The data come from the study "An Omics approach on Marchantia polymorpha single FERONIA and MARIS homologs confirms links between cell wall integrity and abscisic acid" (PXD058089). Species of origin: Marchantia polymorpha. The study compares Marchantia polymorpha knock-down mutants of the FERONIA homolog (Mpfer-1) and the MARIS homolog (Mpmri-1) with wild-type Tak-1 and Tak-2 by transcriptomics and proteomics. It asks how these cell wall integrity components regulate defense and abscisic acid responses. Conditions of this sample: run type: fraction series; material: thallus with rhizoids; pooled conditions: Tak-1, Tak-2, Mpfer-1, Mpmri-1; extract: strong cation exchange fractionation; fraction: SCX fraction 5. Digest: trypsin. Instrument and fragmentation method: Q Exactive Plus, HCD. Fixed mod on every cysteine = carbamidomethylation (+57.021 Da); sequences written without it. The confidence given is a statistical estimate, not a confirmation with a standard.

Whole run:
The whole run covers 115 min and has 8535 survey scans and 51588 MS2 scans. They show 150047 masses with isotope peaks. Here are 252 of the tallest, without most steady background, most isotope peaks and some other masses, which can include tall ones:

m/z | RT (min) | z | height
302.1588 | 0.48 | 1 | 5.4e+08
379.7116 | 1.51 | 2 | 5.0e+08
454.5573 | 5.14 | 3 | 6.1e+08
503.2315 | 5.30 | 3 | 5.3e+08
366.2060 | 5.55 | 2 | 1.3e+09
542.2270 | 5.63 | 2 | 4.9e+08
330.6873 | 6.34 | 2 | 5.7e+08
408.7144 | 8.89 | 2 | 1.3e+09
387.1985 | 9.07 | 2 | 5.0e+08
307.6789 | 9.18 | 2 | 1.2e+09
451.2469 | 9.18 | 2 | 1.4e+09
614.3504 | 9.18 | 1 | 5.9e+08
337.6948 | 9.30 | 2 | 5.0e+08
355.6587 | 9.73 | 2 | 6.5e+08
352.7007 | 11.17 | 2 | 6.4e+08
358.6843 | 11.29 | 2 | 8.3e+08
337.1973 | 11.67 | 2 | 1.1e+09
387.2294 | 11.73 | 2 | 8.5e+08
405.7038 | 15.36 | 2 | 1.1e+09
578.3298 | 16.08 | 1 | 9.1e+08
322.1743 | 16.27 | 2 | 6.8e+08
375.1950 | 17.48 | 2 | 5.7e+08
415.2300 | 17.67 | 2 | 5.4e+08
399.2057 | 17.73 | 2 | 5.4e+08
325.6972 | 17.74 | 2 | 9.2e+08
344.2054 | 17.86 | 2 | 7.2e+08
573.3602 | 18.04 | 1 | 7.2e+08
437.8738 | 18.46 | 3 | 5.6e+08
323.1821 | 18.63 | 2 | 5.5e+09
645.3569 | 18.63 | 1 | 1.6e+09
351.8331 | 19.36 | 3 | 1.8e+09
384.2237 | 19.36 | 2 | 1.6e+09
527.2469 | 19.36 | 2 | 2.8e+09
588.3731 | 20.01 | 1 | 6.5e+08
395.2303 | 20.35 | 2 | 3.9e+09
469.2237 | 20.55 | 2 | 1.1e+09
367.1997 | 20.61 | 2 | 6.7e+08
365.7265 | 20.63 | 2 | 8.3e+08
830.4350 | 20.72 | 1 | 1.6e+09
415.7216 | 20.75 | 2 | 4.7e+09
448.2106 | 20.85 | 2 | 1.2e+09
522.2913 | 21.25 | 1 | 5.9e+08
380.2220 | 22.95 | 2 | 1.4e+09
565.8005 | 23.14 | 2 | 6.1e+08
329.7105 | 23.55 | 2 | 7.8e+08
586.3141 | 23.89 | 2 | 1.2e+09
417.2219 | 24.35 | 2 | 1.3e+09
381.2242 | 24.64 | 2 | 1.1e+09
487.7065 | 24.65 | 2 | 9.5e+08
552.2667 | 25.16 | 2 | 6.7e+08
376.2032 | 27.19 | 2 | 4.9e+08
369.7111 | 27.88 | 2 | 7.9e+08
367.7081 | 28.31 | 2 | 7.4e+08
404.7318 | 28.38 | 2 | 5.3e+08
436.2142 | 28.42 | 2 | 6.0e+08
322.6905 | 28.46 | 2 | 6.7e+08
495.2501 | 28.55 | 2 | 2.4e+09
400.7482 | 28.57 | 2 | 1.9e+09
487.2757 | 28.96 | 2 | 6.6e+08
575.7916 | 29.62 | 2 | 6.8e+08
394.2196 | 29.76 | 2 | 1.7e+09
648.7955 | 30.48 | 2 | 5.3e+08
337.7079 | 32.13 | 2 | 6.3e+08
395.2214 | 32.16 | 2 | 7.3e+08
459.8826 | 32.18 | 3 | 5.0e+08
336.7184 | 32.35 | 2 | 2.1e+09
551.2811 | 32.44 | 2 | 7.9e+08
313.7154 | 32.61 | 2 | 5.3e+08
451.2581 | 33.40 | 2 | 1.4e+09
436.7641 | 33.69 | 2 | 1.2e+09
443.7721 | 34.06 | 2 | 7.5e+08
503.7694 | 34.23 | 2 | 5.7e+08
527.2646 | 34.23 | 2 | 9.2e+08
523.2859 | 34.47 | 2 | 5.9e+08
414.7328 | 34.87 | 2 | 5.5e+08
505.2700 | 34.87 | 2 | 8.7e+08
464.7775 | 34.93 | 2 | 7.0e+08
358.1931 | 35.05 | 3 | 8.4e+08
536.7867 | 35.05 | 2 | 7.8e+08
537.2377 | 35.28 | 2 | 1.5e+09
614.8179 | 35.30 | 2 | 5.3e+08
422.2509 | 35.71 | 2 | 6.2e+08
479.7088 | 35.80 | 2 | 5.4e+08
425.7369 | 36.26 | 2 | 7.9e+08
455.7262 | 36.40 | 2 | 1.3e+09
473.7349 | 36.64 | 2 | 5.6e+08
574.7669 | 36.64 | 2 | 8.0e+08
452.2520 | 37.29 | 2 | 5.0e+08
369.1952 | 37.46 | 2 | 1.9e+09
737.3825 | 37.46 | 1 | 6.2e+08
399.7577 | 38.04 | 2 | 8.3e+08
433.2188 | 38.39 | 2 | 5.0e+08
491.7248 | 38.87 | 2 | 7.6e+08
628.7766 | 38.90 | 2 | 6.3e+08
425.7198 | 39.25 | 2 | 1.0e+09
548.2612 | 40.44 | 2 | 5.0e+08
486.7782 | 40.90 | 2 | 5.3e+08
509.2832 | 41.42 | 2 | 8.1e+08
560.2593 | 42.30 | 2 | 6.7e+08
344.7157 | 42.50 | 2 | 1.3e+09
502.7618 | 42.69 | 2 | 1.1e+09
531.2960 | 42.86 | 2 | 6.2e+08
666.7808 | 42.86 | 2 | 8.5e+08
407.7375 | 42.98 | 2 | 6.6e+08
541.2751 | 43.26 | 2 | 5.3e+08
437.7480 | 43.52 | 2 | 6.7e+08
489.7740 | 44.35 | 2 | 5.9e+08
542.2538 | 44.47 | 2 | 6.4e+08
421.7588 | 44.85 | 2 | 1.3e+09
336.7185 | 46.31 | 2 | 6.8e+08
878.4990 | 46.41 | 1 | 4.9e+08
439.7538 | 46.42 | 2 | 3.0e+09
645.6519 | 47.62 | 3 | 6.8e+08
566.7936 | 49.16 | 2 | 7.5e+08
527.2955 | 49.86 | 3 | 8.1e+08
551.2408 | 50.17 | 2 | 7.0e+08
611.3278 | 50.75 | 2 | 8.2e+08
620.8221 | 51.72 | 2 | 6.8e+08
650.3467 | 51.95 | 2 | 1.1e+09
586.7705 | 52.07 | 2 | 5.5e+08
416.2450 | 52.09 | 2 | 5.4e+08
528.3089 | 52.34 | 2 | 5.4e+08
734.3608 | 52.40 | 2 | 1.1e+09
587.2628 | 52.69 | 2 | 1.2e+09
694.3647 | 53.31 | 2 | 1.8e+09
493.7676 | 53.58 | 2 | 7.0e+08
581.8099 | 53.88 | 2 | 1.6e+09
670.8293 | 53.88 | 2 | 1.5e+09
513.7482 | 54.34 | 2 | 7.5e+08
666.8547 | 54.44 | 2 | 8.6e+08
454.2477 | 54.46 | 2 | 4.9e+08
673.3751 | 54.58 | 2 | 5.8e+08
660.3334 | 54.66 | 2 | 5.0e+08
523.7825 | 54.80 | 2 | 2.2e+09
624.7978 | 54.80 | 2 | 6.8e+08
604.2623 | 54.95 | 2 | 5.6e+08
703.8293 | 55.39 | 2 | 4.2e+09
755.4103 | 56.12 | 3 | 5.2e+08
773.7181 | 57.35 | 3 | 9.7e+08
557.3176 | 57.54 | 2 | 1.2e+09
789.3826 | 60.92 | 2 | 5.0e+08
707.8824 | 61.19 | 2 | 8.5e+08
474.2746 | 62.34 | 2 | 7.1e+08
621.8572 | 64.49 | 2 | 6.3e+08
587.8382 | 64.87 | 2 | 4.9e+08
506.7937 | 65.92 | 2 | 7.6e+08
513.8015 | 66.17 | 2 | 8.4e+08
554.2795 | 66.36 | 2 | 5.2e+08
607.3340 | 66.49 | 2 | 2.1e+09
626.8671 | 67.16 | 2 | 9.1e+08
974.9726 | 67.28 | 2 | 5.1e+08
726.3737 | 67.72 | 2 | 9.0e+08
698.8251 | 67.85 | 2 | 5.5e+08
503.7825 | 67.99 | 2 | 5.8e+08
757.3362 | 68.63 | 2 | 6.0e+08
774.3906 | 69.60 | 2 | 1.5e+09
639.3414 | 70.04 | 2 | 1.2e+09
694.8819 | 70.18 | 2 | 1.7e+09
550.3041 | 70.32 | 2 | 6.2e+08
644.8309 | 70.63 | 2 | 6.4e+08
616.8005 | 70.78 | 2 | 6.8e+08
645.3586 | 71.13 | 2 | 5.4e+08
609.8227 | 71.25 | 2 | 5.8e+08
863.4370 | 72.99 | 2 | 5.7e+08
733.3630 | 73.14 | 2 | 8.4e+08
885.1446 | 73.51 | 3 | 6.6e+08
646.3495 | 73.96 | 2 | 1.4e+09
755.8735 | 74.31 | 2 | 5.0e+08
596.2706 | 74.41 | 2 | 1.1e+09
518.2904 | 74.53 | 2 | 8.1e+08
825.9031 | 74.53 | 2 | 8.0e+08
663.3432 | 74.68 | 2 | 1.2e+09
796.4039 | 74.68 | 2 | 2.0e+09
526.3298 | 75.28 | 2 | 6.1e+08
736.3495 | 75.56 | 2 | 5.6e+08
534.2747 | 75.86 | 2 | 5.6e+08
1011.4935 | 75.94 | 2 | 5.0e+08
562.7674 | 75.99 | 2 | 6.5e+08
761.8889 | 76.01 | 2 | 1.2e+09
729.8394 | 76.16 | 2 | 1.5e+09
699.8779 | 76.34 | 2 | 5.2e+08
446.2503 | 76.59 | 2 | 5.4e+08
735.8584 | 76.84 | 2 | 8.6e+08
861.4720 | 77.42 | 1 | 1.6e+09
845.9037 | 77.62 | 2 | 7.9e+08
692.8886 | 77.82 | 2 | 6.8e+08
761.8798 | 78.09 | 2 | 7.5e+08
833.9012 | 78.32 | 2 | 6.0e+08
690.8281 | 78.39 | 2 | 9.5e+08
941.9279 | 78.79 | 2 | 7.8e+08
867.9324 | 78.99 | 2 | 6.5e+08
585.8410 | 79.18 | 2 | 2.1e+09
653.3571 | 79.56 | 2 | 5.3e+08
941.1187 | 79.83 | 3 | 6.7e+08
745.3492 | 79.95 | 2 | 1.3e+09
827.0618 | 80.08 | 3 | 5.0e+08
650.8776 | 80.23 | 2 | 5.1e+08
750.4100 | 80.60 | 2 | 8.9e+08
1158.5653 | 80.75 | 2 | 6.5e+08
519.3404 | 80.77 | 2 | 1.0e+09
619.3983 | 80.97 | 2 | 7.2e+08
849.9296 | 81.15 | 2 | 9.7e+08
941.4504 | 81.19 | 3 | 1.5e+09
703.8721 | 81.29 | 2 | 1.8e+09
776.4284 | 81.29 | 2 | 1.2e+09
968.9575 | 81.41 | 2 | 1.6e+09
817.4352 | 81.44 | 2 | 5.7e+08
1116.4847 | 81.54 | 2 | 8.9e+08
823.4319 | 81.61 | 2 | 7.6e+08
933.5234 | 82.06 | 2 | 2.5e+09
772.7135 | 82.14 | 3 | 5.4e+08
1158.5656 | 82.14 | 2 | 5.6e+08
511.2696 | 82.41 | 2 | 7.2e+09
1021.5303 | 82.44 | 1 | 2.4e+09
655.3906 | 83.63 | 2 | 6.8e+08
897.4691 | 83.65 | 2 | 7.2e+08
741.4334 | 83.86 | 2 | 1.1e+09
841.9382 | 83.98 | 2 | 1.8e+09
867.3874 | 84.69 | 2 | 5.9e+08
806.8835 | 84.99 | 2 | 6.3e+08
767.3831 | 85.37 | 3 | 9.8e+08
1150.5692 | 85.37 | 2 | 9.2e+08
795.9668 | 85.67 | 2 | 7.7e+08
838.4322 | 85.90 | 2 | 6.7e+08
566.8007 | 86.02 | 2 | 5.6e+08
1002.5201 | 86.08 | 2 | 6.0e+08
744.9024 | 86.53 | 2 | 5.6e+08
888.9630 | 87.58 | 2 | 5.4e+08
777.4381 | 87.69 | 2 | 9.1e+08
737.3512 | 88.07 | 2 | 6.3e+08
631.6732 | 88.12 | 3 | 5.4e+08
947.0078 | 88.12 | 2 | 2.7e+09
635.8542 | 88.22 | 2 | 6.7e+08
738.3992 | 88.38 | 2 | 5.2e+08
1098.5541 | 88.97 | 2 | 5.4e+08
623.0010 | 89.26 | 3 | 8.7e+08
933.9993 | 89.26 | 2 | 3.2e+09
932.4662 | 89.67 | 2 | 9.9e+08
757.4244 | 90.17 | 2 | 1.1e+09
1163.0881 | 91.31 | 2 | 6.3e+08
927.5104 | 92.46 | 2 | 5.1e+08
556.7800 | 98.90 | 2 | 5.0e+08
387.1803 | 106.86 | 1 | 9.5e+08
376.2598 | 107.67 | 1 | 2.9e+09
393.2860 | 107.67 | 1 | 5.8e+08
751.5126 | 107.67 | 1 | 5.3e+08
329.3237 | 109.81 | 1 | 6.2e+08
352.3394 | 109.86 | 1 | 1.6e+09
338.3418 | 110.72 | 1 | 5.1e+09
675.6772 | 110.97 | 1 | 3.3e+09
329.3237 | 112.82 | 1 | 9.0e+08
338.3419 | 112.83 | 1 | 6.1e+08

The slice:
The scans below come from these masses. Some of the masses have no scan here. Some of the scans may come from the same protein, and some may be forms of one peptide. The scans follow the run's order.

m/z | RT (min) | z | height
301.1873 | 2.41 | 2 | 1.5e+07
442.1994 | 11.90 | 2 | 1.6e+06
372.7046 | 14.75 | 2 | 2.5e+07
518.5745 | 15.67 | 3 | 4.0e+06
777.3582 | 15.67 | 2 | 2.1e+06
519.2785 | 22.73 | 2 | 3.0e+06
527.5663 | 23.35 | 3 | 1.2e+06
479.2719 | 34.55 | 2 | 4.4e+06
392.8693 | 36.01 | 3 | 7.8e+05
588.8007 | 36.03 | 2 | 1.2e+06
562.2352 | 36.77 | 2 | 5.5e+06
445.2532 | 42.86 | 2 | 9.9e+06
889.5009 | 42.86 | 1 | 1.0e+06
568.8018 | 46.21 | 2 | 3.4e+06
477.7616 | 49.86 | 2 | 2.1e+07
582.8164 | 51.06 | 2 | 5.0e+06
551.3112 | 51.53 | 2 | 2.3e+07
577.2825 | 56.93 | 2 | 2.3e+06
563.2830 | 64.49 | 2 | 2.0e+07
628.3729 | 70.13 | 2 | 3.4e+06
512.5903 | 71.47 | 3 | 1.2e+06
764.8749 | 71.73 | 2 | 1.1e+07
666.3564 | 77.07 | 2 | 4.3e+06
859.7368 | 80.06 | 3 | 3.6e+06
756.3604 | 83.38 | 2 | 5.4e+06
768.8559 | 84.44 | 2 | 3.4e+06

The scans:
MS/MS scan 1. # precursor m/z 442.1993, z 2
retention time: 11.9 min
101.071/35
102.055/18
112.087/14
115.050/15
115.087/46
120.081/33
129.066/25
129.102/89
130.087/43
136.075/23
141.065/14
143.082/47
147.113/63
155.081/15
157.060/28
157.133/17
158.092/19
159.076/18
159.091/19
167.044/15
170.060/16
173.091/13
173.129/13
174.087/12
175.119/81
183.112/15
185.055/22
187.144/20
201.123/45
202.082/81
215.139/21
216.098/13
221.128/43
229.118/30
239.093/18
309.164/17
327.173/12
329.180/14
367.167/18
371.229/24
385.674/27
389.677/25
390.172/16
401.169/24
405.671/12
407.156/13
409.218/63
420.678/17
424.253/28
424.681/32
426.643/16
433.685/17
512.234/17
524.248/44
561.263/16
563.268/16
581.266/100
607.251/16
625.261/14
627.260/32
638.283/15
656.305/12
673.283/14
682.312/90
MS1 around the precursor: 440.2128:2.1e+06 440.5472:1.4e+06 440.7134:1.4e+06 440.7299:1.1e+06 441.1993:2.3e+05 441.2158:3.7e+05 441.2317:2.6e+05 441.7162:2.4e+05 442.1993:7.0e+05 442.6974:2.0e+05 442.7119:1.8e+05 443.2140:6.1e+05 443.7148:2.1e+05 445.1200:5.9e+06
Peptide: SNTGDSFR, very strong, 99%
From: PARP-type domain-containing protein (AXG93_4295s1650, A0A176WAX1)
Peak annotations:
175.119: y1
409.218: y3
524.248: y4
581.266: y5
682.312: y6
202.082: b2
158.092: y1-17
389.677: y7-18^2
390.172: y7-17^2
185.055: b2-17
174.087: a2
433.685: precursor-17^2
407.156: int. GDSF
112.087: immonium R-17
120.081: immonium F

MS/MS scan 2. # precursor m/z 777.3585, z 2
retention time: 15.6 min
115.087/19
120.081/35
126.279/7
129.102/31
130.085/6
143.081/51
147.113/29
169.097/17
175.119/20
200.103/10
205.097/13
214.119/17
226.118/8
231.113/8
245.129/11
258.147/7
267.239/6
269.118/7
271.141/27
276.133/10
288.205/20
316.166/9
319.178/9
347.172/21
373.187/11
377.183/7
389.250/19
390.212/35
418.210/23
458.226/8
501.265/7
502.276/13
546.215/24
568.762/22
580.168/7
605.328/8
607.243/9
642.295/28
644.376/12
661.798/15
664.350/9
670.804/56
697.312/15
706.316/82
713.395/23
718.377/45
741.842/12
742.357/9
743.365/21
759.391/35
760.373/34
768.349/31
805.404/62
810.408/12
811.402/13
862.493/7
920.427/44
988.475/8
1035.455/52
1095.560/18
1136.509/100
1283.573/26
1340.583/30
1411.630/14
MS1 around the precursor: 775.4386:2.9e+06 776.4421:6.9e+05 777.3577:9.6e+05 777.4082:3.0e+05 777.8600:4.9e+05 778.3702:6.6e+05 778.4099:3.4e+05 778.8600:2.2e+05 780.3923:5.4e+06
Peptide: AAAGFTDDSP(ox)SENKK, strong, 90%
From: Uncharacterized protein (AXG93_2116s1280, A0A176VM65)
Peak annotations:
147.113: y1
389.250: y3
605.328: y5
718.377: y6
805.404: y7
920.427: y8
1035.455: y9
1136.509: y10
568.762: y10^2
1283.573: y11
642.295: y11^2
1340.583: y12
670.804: y12^2
1411.630: y13
706.316: y13^2
741.842: y14^2
143.081: b2
214.119: b3
271.141: b4
418.210: b5
129.102: y1-18
130.085: y1-17
501.265: y4-17
661.798: y12-18^2
697.312: y13-18^2
115.087: a2
390.212: a5
768.349: precursor-18^2
200.103: int. AAG
205.097: int. GF
276.133: int. AGF
347.172: int. AAGF
377.183: int. AGFT
120.081: immonium F

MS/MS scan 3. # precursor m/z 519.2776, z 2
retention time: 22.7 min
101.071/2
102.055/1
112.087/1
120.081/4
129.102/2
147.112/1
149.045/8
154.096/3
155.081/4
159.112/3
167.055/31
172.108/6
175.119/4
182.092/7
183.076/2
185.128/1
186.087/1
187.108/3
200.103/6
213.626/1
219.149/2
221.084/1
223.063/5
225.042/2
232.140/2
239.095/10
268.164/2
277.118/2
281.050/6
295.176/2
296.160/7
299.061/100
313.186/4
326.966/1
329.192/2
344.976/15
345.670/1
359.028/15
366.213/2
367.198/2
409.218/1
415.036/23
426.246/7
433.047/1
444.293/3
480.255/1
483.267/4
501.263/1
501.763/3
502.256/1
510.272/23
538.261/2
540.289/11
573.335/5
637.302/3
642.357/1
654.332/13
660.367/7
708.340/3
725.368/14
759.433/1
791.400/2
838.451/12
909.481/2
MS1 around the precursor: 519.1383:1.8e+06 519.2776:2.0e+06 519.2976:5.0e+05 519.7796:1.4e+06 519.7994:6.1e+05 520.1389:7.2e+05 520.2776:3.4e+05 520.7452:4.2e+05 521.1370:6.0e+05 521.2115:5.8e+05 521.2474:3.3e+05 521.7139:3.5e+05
Peptide: QALANGGPPGR, very strong, 99%
From: Cytochrome P450 (Mp_4g11500, A0AAF6B8U3)
Peak annotations:
175.119: y1
232.140: y2
329.192: y3
426.246: y4
483.267: y5
540.289: y6
654.332: y7
725.368: y8
838.451: y9
909.481: y10
200.103: b2
313.186: b3
409.218: y4-17
637.302: y7-17
708.340: y8-17
182.092: b2-18
183.076: b2-17
295.176: b3-18
296.160: b3-17
366.213: b4-18
367.198: b4-17
480.255: b5-18
538.261: b6-17
101.071: a1
172.108: a2
510.272: precursor-18^2
112.087: immonium R-17

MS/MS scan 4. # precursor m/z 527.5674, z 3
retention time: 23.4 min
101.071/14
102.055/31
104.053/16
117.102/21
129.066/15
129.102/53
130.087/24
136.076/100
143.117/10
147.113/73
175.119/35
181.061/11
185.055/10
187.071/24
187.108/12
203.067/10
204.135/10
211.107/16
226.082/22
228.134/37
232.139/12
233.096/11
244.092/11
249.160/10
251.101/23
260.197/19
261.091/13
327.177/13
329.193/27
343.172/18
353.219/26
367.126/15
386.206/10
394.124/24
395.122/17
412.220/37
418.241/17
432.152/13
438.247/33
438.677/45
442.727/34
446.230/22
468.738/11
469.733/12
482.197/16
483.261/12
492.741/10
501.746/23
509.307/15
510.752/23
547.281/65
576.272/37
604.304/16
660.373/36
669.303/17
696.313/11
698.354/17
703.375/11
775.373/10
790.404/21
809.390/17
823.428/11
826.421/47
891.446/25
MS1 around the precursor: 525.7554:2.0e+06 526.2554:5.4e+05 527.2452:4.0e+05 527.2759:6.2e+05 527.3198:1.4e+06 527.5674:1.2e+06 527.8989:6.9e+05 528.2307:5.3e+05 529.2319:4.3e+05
Peptide: ENGEMETSVDREGK, very strong, 99%
From: PH domain-containing protein (AXG93_829s1100, A0A176W255)
Peak annotations:
147.113: y1
204.135: y2
604.304: y5
703.375: y6
790.404: y7
891.446: y8
446.230: y8^2
510.752: y9^2
576.272: y10^2
669.303: y12^2
244.092: b2
129.102: y1-18
130.087: y1-17
187.108: y2-17
501.746: y9-18^2
226.082: b2-18
102.055: a1
343.172: int. REG
432.152: int. NGEM
104.053: immonium M

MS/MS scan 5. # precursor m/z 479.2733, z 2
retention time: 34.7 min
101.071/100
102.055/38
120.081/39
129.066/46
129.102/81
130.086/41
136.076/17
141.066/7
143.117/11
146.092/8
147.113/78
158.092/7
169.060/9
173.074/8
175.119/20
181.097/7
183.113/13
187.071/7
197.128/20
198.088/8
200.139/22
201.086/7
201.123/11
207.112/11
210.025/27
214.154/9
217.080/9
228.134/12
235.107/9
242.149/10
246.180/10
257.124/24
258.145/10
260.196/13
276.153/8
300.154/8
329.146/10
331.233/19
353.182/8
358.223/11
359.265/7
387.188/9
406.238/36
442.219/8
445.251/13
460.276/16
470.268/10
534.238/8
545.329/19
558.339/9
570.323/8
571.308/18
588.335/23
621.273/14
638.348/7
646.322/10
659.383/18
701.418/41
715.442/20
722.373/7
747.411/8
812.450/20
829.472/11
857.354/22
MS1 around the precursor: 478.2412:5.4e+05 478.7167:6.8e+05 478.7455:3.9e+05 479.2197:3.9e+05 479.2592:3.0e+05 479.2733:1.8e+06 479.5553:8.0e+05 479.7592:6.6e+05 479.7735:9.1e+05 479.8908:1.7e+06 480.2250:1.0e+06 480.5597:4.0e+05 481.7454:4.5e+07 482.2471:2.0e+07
Peptide: GAQIQEALK, very strong, 99%
From: Uncharacterized protein (Mp_3g19100, A0AAF6B2E8)
Peak annotations:
147.113: y1
260.196: y2
331.233: y3
460.276: y4
588.335: y5
701.418: y6
829.472: y7
129.066: b2
257.124: b3
129.102: y1-18
130.086: y1-17
570.323: y5-18
571.308: y5-17
812.450: y7-17
406.238: y7-18^2
353.182: b4-17
101.071: a2
470.268: precursor-18^2
201.086: int. EA
214.154: int. QI-28
242.149: int. QI
329.146: int. QEA
102.055: immonium E

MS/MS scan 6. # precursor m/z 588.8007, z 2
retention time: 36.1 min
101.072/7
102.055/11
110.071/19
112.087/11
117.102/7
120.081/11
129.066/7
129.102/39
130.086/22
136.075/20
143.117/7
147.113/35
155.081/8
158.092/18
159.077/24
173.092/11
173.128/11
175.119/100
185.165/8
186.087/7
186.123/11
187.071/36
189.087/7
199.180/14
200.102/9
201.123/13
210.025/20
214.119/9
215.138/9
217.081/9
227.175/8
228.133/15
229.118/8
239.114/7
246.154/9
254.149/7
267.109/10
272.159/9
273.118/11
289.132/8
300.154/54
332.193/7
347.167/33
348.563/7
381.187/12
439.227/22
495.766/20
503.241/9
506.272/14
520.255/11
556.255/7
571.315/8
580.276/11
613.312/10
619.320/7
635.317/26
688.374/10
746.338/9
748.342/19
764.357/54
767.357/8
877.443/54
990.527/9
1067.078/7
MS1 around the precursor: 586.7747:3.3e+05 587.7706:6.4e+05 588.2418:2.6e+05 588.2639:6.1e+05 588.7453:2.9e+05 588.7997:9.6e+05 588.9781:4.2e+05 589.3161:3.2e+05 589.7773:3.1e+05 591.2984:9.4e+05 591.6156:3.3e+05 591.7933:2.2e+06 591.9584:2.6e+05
Peptide: DALLEEACKK, very strong, 99%
From: PH domain-containing protein (AXG93_829s1100, A0A176W255)
Peak annotations:
147.113: y1
506.272: y4
635.317: y5
764.357: y6
877.443: y7
439.227: y7^2
990.527: y8
495.766: y8^2
187.071: b2
300.154: b3
129.102: y1-18
130.086: y1-17
159.077: a2
272.159: a3
102.055: immonium E

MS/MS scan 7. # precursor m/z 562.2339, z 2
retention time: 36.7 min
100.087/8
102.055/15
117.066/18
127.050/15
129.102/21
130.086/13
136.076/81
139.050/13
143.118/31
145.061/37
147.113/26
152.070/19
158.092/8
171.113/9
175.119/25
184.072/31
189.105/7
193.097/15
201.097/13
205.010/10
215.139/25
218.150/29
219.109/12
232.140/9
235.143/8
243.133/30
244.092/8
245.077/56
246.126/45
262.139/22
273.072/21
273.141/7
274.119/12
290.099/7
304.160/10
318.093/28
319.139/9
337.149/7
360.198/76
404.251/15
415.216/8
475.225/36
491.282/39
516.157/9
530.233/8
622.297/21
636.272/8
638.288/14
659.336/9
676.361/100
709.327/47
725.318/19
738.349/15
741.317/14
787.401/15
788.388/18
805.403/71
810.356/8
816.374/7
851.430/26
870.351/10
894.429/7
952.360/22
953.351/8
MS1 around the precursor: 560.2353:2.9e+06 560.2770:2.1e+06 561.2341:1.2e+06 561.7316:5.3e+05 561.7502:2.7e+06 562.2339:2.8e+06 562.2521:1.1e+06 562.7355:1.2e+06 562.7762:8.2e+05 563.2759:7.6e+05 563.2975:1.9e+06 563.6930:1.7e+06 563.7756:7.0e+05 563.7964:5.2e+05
Peptide: no reliable match

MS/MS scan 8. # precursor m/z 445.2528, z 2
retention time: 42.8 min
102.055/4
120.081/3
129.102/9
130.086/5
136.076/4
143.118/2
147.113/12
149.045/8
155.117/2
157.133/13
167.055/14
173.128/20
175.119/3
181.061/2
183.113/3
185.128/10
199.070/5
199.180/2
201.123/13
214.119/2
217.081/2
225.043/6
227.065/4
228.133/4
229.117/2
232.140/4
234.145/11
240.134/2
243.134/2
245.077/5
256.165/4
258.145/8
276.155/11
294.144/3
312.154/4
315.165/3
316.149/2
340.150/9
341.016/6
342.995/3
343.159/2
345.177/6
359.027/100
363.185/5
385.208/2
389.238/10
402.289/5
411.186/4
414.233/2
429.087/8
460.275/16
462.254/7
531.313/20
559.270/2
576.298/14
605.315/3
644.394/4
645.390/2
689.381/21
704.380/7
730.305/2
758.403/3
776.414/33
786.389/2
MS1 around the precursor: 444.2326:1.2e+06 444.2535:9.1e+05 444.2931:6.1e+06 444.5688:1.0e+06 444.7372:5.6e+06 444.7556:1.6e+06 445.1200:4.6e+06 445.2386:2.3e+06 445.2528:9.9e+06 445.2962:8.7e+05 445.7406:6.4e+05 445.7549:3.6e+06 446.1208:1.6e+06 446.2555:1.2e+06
Peptide: LSLNVESK, very strong, 99%
From: Uncharacterized protein (Mp_3g19100, A0AAF6B2E8)
Peak annotations:
147.113: y1
234.145: y2
363.185: y3
462.254: y4
576.298: y5
689.381: y6
776.414: y7
201.123: b2
129.102: y1-18
130.086: y1-17
345.177: y3-18
559.270: y5-17
758.403: y7-18
183.113: b2-18
173.128: a2
315.165: int. SLN
316.149: int. VES
343.159: int. NVE
414.233: int. SLNV
102.055: immonium E

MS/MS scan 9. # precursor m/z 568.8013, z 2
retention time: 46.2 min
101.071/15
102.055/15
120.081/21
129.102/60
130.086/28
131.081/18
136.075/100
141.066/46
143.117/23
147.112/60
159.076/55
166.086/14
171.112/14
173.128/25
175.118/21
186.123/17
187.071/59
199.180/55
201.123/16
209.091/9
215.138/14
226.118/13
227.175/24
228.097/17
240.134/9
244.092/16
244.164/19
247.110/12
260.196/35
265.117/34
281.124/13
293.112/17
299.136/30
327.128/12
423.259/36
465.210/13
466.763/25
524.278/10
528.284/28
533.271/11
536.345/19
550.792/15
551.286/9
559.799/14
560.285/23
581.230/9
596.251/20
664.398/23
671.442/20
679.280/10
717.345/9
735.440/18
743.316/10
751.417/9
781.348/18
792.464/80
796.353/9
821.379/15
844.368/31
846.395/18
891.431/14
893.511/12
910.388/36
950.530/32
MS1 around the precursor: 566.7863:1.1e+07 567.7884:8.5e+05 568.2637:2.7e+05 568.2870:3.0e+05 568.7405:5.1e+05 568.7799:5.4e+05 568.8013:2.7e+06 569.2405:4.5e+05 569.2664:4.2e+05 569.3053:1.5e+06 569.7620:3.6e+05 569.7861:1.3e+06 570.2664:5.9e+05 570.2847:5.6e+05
Peptide: ADGTGAQIYLK, very strong, 99%
From: Tryptophan synthase (Mp_4g12300, A0AAF6B945)
Peak annotations:
147.112: y1
260.196: y2
423.259: y3
536.345: y4
664.398: y5
735.440: y6
792.464: y7
893.511: y8
950.530: y9
187.071: b2
244.092: b3
129.102: y1-18
130.086: y1-17
466.763: y9-18^2
524.278: y10-18^2
327.128: b4-18
159.076: a2
559.799: precursor-18^2
560.285: precursor-17^2
101.071: immonium Q
136.075: immonium Y

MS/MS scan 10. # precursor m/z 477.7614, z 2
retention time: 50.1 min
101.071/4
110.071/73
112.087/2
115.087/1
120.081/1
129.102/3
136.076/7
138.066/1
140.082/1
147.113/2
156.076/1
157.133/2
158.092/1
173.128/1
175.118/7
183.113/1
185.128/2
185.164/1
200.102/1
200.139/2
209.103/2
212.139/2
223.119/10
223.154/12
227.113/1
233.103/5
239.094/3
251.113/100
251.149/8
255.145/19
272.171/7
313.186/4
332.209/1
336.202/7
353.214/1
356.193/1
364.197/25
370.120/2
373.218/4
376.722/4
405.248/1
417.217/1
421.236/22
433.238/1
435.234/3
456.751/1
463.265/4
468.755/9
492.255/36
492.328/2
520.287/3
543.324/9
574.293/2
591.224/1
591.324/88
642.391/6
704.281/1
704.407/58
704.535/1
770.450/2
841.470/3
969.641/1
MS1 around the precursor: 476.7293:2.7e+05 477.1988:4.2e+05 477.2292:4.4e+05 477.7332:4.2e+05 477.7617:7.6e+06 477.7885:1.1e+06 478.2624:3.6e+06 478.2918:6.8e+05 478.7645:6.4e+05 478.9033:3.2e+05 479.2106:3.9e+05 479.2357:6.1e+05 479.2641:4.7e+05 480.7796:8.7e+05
Peptide: no confident match

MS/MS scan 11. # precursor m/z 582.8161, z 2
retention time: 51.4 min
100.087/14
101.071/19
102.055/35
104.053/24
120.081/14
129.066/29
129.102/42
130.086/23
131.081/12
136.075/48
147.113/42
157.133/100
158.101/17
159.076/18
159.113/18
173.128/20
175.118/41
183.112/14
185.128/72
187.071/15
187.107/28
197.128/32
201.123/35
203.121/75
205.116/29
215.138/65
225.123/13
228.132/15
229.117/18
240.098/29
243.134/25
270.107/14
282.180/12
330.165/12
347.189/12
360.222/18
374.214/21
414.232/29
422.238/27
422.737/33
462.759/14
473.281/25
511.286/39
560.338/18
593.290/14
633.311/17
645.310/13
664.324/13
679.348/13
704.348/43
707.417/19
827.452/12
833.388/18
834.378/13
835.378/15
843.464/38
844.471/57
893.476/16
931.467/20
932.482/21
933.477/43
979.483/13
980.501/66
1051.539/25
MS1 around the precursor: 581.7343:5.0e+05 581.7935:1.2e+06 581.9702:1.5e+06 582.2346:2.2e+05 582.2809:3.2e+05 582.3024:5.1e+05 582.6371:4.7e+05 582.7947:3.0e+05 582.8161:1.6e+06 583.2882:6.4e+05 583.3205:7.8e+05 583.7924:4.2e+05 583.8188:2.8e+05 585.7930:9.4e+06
Peptide: IASGEFTVAAAK, very strong, 99%
From: Cytochrome P450 (Mp_4g11500, A0AAF6B8U3)
Peak annotations:
147.113: y1
360.222: y4
560.338: y6
893.476: y9
980.501: y10
1051.539: y11
185.128: b2
129.102: y1-18
130.086: y1-17
201.123: y2-17
157.133: a2
102.055: immonium E
120.081: immonium F

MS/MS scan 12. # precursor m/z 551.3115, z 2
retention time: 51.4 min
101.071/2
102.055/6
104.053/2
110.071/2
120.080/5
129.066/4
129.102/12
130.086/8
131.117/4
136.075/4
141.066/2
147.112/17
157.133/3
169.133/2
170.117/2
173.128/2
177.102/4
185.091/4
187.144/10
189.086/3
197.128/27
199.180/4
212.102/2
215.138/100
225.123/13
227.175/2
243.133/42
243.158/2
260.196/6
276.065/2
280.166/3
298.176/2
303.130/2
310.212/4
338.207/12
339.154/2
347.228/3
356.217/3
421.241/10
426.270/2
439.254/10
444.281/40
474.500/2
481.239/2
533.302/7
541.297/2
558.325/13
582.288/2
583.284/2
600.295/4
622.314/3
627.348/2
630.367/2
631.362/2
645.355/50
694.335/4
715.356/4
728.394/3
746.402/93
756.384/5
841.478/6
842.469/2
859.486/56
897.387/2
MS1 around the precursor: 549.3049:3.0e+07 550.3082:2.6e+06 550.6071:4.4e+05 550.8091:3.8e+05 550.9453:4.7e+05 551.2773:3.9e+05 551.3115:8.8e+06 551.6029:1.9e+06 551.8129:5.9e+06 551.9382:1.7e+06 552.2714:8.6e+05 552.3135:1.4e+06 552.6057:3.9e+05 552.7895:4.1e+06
Peptide: ELLTSNPSLK, moderate, 80%; else EILTSNPSLK, very weak, 15%
Mass alone cannot separate the I and L versions.
From: Uncharacterized protein (Mp_3g19100, A0AAF6B2E8)
Peak annotations for the first candidate:
147.112: y1
260.196: y2
347.228: y3
444.281: y4
558.325: y5
645.355: y6
746.402: y7
859.486: y8
243.133: b2
356.217: b3
129.102: y1-18
130.086: y1-17
426.270: y4-18
541.297: y5-17
627.348: y6-18
728.394: y7-18
841.478: y8-18
421.241: y8-18^2
225.123: b2-18
338.207: b3-18
439.254: b4-18
102.055: a1
215.138: a2
185.091: int. PS
189.086: int. TS
199.180: int. LL-28
212.102: int. NP
227.175: int. LL
280.166: int. PSL-18
298.176: int. PSL
303.130: int. TSN

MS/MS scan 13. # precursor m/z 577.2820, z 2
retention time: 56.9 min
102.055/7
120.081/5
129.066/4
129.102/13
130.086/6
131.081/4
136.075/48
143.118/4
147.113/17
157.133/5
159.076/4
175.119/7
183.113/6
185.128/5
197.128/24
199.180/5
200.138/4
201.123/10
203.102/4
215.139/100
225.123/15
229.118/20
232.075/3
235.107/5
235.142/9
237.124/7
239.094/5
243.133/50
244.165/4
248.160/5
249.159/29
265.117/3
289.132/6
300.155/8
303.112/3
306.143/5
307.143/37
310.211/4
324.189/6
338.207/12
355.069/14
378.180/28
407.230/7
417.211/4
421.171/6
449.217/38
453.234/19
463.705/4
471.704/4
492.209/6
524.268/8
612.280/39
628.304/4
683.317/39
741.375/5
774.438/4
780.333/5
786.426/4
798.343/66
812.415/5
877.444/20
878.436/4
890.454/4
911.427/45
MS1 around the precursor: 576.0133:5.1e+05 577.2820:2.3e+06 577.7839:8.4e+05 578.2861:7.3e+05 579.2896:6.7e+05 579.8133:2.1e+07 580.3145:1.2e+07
Peptide: ELLDAYAACK, very strong, 99%
From: 18S rRNA aminocarboxypropyltransferase (AXG93_203s1110, A0A176VJP2)
Peak annotations:
147.113: y1
307.143: y2
378.180: y3
449.217: y4
612.280: y5
683.317: y6
798.343: y7
911.427: y8
243.133: b2
129.102: y1-18
130.086: y1-17
289.132: y2-18
780.333: y7-18
225.123: b2-18
338.207: b3-18
453.234: b4-18
524.268: b5-18
102.055: a1
215.139: a2
201.123: int. LD-28
229.118: int. LD
232.075: int. AC
235.107: int. AY
300.155: int. LDA
303.112: int. AAC
306.143: int. AYA
421.171: int. DAYA
136.075: immonium Y

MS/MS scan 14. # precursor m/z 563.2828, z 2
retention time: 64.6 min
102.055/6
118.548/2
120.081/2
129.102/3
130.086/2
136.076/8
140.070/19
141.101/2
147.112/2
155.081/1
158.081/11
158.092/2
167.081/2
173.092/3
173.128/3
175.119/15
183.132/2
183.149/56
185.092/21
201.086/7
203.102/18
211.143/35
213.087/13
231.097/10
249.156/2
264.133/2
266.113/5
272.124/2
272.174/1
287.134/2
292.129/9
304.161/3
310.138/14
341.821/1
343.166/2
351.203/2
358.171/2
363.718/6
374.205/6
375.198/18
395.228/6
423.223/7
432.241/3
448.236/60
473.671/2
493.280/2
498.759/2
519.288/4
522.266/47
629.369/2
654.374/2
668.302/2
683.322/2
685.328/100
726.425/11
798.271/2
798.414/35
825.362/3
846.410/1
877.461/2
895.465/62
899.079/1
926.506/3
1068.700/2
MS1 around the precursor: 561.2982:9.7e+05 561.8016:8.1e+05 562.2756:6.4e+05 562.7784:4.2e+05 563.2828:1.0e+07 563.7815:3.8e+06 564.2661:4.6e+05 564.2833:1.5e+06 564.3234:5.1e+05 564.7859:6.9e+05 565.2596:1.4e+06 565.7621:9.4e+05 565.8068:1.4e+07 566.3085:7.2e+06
Peptide: ETPLYFAER, very strong, 99%
From: Tryptophan synthase (Mp_4g12300, A0AAF6B945)
Peak annotations:
175.119: y1
304.161: y2
375.198: y3
522.266: y4
685.328: y5
343.166: y5^2
798.414: y6
895.465: y7
448.236: y7^2
498.759: y8^2
231.097: b2
158.092: y1-17
287.134: y2-17
358.171: y3-17
668.302: y5-17
877.461: y7-18
213.087: b2-18
310.138: b3-18
423.223: b4-18
102.055: a1
203.102: a2
173.092: int. AE-28
183.149: int. PL-28
201.086: int. AE
211.143: int. PL
374.205: int. PLY
120.081: immonium F
136.076: immonium Y

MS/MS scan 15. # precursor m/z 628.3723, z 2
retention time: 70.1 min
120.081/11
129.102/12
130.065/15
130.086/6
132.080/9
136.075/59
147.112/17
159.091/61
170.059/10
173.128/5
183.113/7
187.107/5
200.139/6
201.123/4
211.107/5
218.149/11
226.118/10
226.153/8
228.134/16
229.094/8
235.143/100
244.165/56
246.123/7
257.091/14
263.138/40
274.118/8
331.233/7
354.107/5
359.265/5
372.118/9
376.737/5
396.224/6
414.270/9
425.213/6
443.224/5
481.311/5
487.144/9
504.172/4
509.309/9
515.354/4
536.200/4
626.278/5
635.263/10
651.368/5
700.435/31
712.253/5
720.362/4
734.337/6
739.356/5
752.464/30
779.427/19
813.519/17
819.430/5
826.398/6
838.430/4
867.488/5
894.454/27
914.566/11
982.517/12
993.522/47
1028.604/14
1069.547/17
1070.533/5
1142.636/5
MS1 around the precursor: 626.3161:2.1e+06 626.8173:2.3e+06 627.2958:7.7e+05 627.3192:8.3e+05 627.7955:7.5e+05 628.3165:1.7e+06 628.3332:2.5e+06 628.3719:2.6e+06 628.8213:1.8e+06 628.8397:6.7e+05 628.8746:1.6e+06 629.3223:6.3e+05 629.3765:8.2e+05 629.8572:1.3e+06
Peptide: INNTLGQALLAK, very strong, 99%
From: Tryptophan synthase (Mp_4g12300, A0AAF6B945)
Peak annotations:
147.112: y1
218.149: y2
331.233: y3
515.354: y5
700.435: y7
813.519: y8
914.566: y9
1028.604: y10
228.134: b2
443.224: b4
129.102: y1-18
130.086: y1-17
201.123: y2-17
211.107: b2-17
425.213: b4-18
200.139: a2
Likely co-fragmented peptide: WSDDPQLGIPK, charge 2, m/z 628.32; its peaks: y2 244.165, b2 274.118, y4 414.270, b4 504.172, y7 752.464, y8 867.488, y9 982.517, y10 1069.547

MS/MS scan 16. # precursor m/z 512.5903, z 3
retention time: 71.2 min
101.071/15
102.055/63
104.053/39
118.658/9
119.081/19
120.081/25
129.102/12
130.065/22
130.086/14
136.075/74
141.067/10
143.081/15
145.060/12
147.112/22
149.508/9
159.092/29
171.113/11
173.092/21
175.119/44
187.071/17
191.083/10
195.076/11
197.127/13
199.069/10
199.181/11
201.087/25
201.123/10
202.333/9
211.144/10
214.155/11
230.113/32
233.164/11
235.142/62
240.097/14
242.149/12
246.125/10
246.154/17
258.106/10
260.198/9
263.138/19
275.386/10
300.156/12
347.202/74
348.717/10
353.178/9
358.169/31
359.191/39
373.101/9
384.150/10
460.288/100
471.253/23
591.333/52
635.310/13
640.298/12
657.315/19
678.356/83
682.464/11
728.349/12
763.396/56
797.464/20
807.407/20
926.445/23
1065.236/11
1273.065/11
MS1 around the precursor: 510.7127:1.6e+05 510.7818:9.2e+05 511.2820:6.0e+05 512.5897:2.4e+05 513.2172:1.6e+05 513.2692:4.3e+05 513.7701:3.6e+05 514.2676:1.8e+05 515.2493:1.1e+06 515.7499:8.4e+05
Peptide: no peptide assigned

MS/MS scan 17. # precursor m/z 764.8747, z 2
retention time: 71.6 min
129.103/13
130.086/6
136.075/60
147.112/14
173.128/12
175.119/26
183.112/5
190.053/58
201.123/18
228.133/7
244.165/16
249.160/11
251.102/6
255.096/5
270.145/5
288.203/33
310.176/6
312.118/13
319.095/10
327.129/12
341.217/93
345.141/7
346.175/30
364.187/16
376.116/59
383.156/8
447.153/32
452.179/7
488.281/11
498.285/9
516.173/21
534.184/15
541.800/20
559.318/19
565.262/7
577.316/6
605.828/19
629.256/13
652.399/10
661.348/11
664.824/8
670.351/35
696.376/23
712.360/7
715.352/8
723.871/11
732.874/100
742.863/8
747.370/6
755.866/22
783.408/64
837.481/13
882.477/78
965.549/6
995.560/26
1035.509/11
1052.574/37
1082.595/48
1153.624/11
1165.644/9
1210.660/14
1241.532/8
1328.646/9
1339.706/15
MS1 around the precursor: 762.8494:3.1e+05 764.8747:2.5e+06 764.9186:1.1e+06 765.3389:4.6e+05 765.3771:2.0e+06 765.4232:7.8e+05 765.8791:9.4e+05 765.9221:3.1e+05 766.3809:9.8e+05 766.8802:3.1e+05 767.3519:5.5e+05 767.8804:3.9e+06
Peptide: (ac)-M(ox)EGASIVSHAAEIR, very strong, 99%
From: Uncharacterized protein (Mp_3g19100, A0AAF6B2E8)
Peak annotations:
175.119: y1
288.203: y2
488.281: y4
559.318: y5
696.376: y6
783.408: y7
882.477: y8
995.560: y9
498.285: y9^2
1082.595: y10
541.800: y10^2
1153.624: y11
577.316: y11^2
1210.660: y12
605.828: y12^2
670.351: y13^2
190.053: b1
319.095: b2
376.116: b3
447.153: b4
534.184: b5
1241.532: b12
661.348: y13-18^2
255.096: b2-64
312.118: b3-64
383.156: b4-64
516.173: b5-18
629.256: b6-18
732.874: precursor-64^2
755.866: precursor-18^2
345.141: int. EGAS
Likely co-fragmented peptide: LSYLSQANPTLPPK, charge 2, m/z 764.92; its peaks: y1 147.112, b2 201.123, y2 244.165, y3 341.217, b3 364.187, y6 652.399, y8 837.481, y10 1052.574

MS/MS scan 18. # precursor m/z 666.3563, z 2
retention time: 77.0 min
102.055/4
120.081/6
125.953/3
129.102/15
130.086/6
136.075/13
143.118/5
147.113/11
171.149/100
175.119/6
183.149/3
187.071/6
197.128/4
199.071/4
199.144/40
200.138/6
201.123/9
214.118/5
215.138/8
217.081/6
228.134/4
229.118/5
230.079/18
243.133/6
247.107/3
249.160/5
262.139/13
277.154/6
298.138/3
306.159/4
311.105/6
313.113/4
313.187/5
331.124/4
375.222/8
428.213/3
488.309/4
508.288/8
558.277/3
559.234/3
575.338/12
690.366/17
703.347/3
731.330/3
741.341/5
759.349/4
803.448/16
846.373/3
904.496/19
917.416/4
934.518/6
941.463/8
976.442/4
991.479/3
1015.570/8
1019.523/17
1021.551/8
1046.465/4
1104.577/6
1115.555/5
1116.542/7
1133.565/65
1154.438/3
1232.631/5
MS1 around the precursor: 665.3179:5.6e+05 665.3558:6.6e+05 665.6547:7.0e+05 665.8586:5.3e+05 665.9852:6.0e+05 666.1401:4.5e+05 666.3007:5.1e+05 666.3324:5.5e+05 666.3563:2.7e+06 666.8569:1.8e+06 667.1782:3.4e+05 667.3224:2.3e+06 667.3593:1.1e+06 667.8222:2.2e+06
Peptide: VVNDTLDSLIDK, very strong, 99%
From: Cytochrome P450 (Mp_4g11500, A0AAF6B8U3)
Peak annotations:
147.113: y1
262.139: y2
375.222: y3
488.309: y4
575.338: y5
690.366: y6
803.448: y7
904.496: y8
1019.523: y9
1133.565: y10
1232.631: y11
199.144: b2
313.187: b3
428.213: b4
129.102: y1-18
130.086: y1-17
1115.555: y10-18
1116.542: y10-17
558.277: y10-18^2
171.149: a2
197.128: int. TL-18
199.071: int. DT-18
201.123: int. SL
214.118: int. VN
215.138: int. TL
217.081: int. DT
229.118: int. LD
230.079: int. ND
313.113: int. NDT-18
331.124: int. NDT

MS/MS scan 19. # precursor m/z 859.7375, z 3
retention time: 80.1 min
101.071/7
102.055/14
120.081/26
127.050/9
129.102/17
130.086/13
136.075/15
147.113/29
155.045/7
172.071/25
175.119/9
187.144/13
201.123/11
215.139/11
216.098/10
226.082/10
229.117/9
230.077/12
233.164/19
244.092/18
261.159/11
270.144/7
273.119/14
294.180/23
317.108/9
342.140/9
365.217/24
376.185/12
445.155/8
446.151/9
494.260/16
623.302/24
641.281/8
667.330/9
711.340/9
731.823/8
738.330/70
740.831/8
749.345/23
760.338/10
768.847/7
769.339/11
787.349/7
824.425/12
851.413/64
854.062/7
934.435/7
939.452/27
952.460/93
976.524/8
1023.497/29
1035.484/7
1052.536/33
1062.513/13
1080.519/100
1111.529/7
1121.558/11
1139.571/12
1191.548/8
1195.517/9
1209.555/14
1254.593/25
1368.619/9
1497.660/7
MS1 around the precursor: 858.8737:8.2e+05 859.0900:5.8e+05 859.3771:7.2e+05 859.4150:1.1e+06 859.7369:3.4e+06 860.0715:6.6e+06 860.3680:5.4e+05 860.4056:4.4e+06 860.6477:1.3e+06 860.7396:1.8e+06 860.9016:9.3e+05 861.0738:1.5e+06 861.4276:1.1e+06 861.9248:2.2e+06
Peptide: GNTSLTHLDLSDNEGATLDEEAFK, very strong, 99%
From: Uncharacterized protein (Mp_3g19100, A0AAF6B2E8)
Peak annotations:
147.113: y1
294.180: y2
365.217: y3
494.260: y4
623.302: y5
738.330: y6
851.413: y7
952.460: y8
1023.497: y9
1080.519: y10
1209.555: y11
172.071: b2
273.119: b3
711.340: b7
824.425: b8
939.452: b9
1052.536: b10
1139.571: b11
1254.593: b12
749.345: b14^2
129.102: y1-18
130.086: y1-17
1062.513: y10-18
1191.548: y11-18
155.045: b2-17
342.140: b4-18
1121.558: b11-18
740.831: b14-17^2
768.847: b15-18^2
769.339: b15-17^2
854.062: precursor-17^3
187.144: int. LT-28
201.123: int. SL
215.139: int. LT
216.098: int. NT
226.082: int. NE-18
229.117: int. LD
230.077: int. DN
244.092: int. NE
317.108: int. SDN
445.155: int. DEEA
446.151: int. SDNE
102.055: immonium E
120.081: immonium F

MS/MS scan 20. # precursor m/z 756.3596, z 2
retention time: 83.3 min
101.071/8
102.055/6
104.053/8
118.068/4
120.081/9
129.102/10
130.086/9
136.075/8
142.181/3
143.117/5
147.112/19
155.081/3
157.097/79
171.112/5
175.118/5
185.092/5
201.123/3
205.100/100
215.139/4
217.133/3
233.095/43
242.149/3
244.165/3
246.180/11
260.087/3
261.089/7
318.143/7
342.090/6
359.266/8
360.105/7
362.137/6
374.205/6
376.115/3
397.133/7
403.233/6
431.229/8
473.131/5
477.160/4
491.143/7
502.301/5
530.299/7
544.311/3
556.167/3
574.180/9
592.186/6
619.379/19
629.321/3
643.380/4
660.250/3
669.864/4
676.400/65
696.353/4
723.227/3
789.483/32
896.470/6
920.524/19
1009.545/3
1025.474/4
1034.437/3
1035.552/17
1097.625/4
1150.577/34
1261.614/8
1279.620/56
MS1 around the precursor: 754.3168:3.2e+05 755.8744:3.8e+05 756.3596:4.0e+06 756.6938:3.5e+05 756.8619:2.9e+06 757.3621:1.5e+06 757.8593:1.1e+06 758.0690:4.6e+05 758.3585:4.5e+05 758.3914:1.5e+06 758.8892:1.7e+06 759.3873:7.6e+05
Peptide: TMEDDMLGPYLVK, very strong, 99%
From: Cytochrome P450 (Mp_4g11500, A0AAF6B8U3)
Peak annotations:
147.112: y1
246.180: y2
359.266: y3
619.379: y5
676.400: y6
789.483: y7
920.524: y8
1035.552: y9
1150.577: y10
1279.620: y11
233.095: b2
362.137: b3
477.160: b4
592.186: b5
723.227: b6
129.102: y1-18
130.086: y1-17
1261.614: y11-18
574.180: b5-18
205.100: a2
143.117: int. LG-28
155.081: int. GP
171.112: int. LG
261.089: int. ME
318.143: int. GPY
342.090: int. EDD-18
360.105: int. EDD
374.205: int. PYL
376.115: int. MED
431.229: int. LGPY
491.143: int. MEDD
102.055: immonium E
104.053: immonium M
136.075: immonium Y

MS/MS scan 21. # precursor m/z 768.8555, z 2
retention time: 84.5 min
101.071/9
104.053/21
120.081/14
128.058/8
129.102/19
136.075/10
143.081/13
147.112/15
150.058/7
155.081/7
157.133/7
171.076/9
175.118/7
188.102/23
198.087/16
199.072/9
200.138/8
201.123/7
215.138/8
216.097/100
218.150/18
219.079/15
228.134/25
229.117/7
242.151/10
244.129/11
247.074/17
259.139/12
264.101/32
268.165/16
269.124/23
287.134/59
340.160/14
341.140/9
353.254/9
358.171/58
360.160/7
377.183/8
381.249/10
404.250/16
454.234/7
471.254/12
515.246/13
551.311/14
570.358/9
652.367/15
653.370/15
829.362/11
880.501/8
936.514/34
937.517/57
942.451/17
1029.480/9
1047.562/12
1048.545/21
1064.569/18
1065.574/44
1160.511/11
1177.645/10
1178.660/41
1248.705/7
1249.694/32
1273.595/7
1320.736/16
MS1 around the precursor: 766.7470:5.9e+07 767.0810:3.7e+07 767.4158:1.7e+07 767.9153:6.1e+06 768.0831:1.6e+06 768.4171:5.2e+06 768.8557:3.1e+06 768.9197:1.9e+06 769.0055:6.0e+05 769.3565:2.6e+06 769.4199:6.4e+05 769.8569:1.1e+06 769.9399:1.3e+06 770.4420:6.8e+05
Peptide: GDKDVDQAISMLNM, strong, 90%
From: Tryptophan synthase (Mp_4g12300, A0AAF6B945)
Peak annotations:
150.058: y1
264.101: y2
377.183: y3
515.246: b5
829.362: b8
942.451: b9
1029.480: b10
1160.511: b11
1273.595: b12
247.074: y2-17
360.160: y3-17
101.071: immonium Q
104.053: immonium M
Likely co-fragmented peptide: NTAALQGNITFSVAK, charge 2, m/z 767.92; its peaks: y1 147.112, b2 216.097, y2 218.150, b3 287.134, b4 358.171, y4 404.250, b5 471.254, y6 652.367, y9 936.514, y10 1064.569, y11 1177.645

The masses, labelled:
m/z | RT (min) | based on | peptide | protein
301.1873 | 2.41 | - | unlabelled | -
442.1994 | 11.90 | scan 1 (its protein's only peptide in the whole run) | SNTGDSFR | PARP-type domain-containing protein (A0A176WAX1) (rests on one peptide)
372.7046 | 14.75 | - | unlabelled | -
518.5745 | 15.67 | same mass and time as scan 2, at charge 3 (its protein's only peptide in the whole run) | AAAGFTDDSP(ox)SENKK | Uncharacterized protein (A0A176VM65) (rests on one peptide)
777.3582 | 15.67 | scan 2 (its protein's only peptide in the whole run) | AAAGFTDDSP(ox)SENKK | Uncharacterized protein (A0A176VM65) (rests on one peptide)
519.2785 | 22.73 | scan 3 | QALANGGPPGR | Cytochrome P450 (A0AAF6B8U3)
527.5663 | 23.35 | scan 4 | ENGEMETSVDREGK | PH domain-containing protein (A0A176W255)
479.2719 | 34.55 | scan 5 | GAQIQEALK | Uncharacterized protein (A0AAF6B2E8)
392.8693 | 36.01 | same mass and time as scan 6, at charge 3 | DALLEEACKK | PH domain-containing protein (A0A176W255)
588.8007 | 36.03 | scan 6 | DALLEEACKK | PH domain-containing protein (A0A176W255)
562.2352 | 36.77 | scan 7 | unlabelled | -
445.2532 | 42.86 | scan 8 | LSLNVESK | Uncharacterized protein (A0AAF6B2E8)
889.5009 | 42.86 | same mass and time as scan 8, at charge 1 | LSLNVESK | Uncharacterized protein (A0AAF6B2E8)
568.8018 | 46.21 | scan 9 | ADGTGAQIYLK | Tryptophan synthase (A0AAF6B945)
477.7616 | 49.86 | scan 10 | unlabelled | -
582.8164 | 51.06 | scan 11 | IASGEFTVAAAK | Cytochrome P450 (A0AAF6B8U3)
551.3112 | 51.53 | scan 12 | ELLTSNPSLK (I or L uncertain) | Uncharacterized protein (A0AAF6B2E8)
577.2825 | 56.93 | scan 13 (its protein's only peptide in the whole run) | ELLDAYAACK | 18S rRNA aminocarboxypropyltransferase (A0A176VJP2) (rests on one peptide)
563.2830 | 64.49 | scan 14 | ETPLYFAER | Tryptophan synthase (A0AAF6B945)
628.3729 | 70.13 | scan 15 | INNTLGQALLAK | Tryptophan synthase (A0AAF6B945)
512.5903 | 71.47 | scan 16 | unlabelled | -
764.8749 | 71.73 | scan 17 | (ac)-M(ox)EGASIVSHAAEIR | Uncharacterized protein (A0AAF6B2E8)
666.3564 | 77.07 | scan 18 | VVNDTLDSLIDK | Cytochrome P450 (A0AAF6B8U3)
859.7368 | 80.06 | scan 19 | GNTSLTHLDLSDNEGATLDEEAFK | Uncharacterized protein (A0AAF6B2E8)
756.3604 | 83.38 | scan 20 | TMEDDMLGPYLVK | Cytochrome P450 (A0AAF6B8U3)
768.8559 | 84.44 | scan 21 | GDKDVDQAISMLNM | Tryptophan synthase (A0AAF6B945)

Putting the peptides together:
- Scans 3, 11, 18 and 20: 4 peptides of Cytochrome P450 (Mp_4g11500, A0AAF6B8U3). These scans cover residues 95-106, 116-126, 350-361 and 482-494 of its 662 residues.
- Scans 4 and 6: 2 peptides of PH domain-containing protein (AXG93_829s1100, A0A176W255). These scans cover residues 74-87 and 269-278 of its 602 residues.
- Scans 5, 8, 12, 17 and 19: 5 peptides of Uncharacterized protein (Mp_3g19100, A0AAF6B2E8). These scans cover residues 1-14, 288-297, 429-436, 448-471 and 499-507 of its 520 residues.
- Scans 9, 14, 15 and 21: 4 peptides of Tryptophan synthase (Mp_4g12300, A0AAF6B945). These scans cover residues 142-150, 158-168, 180-191 and 469-482 of its 482 residues.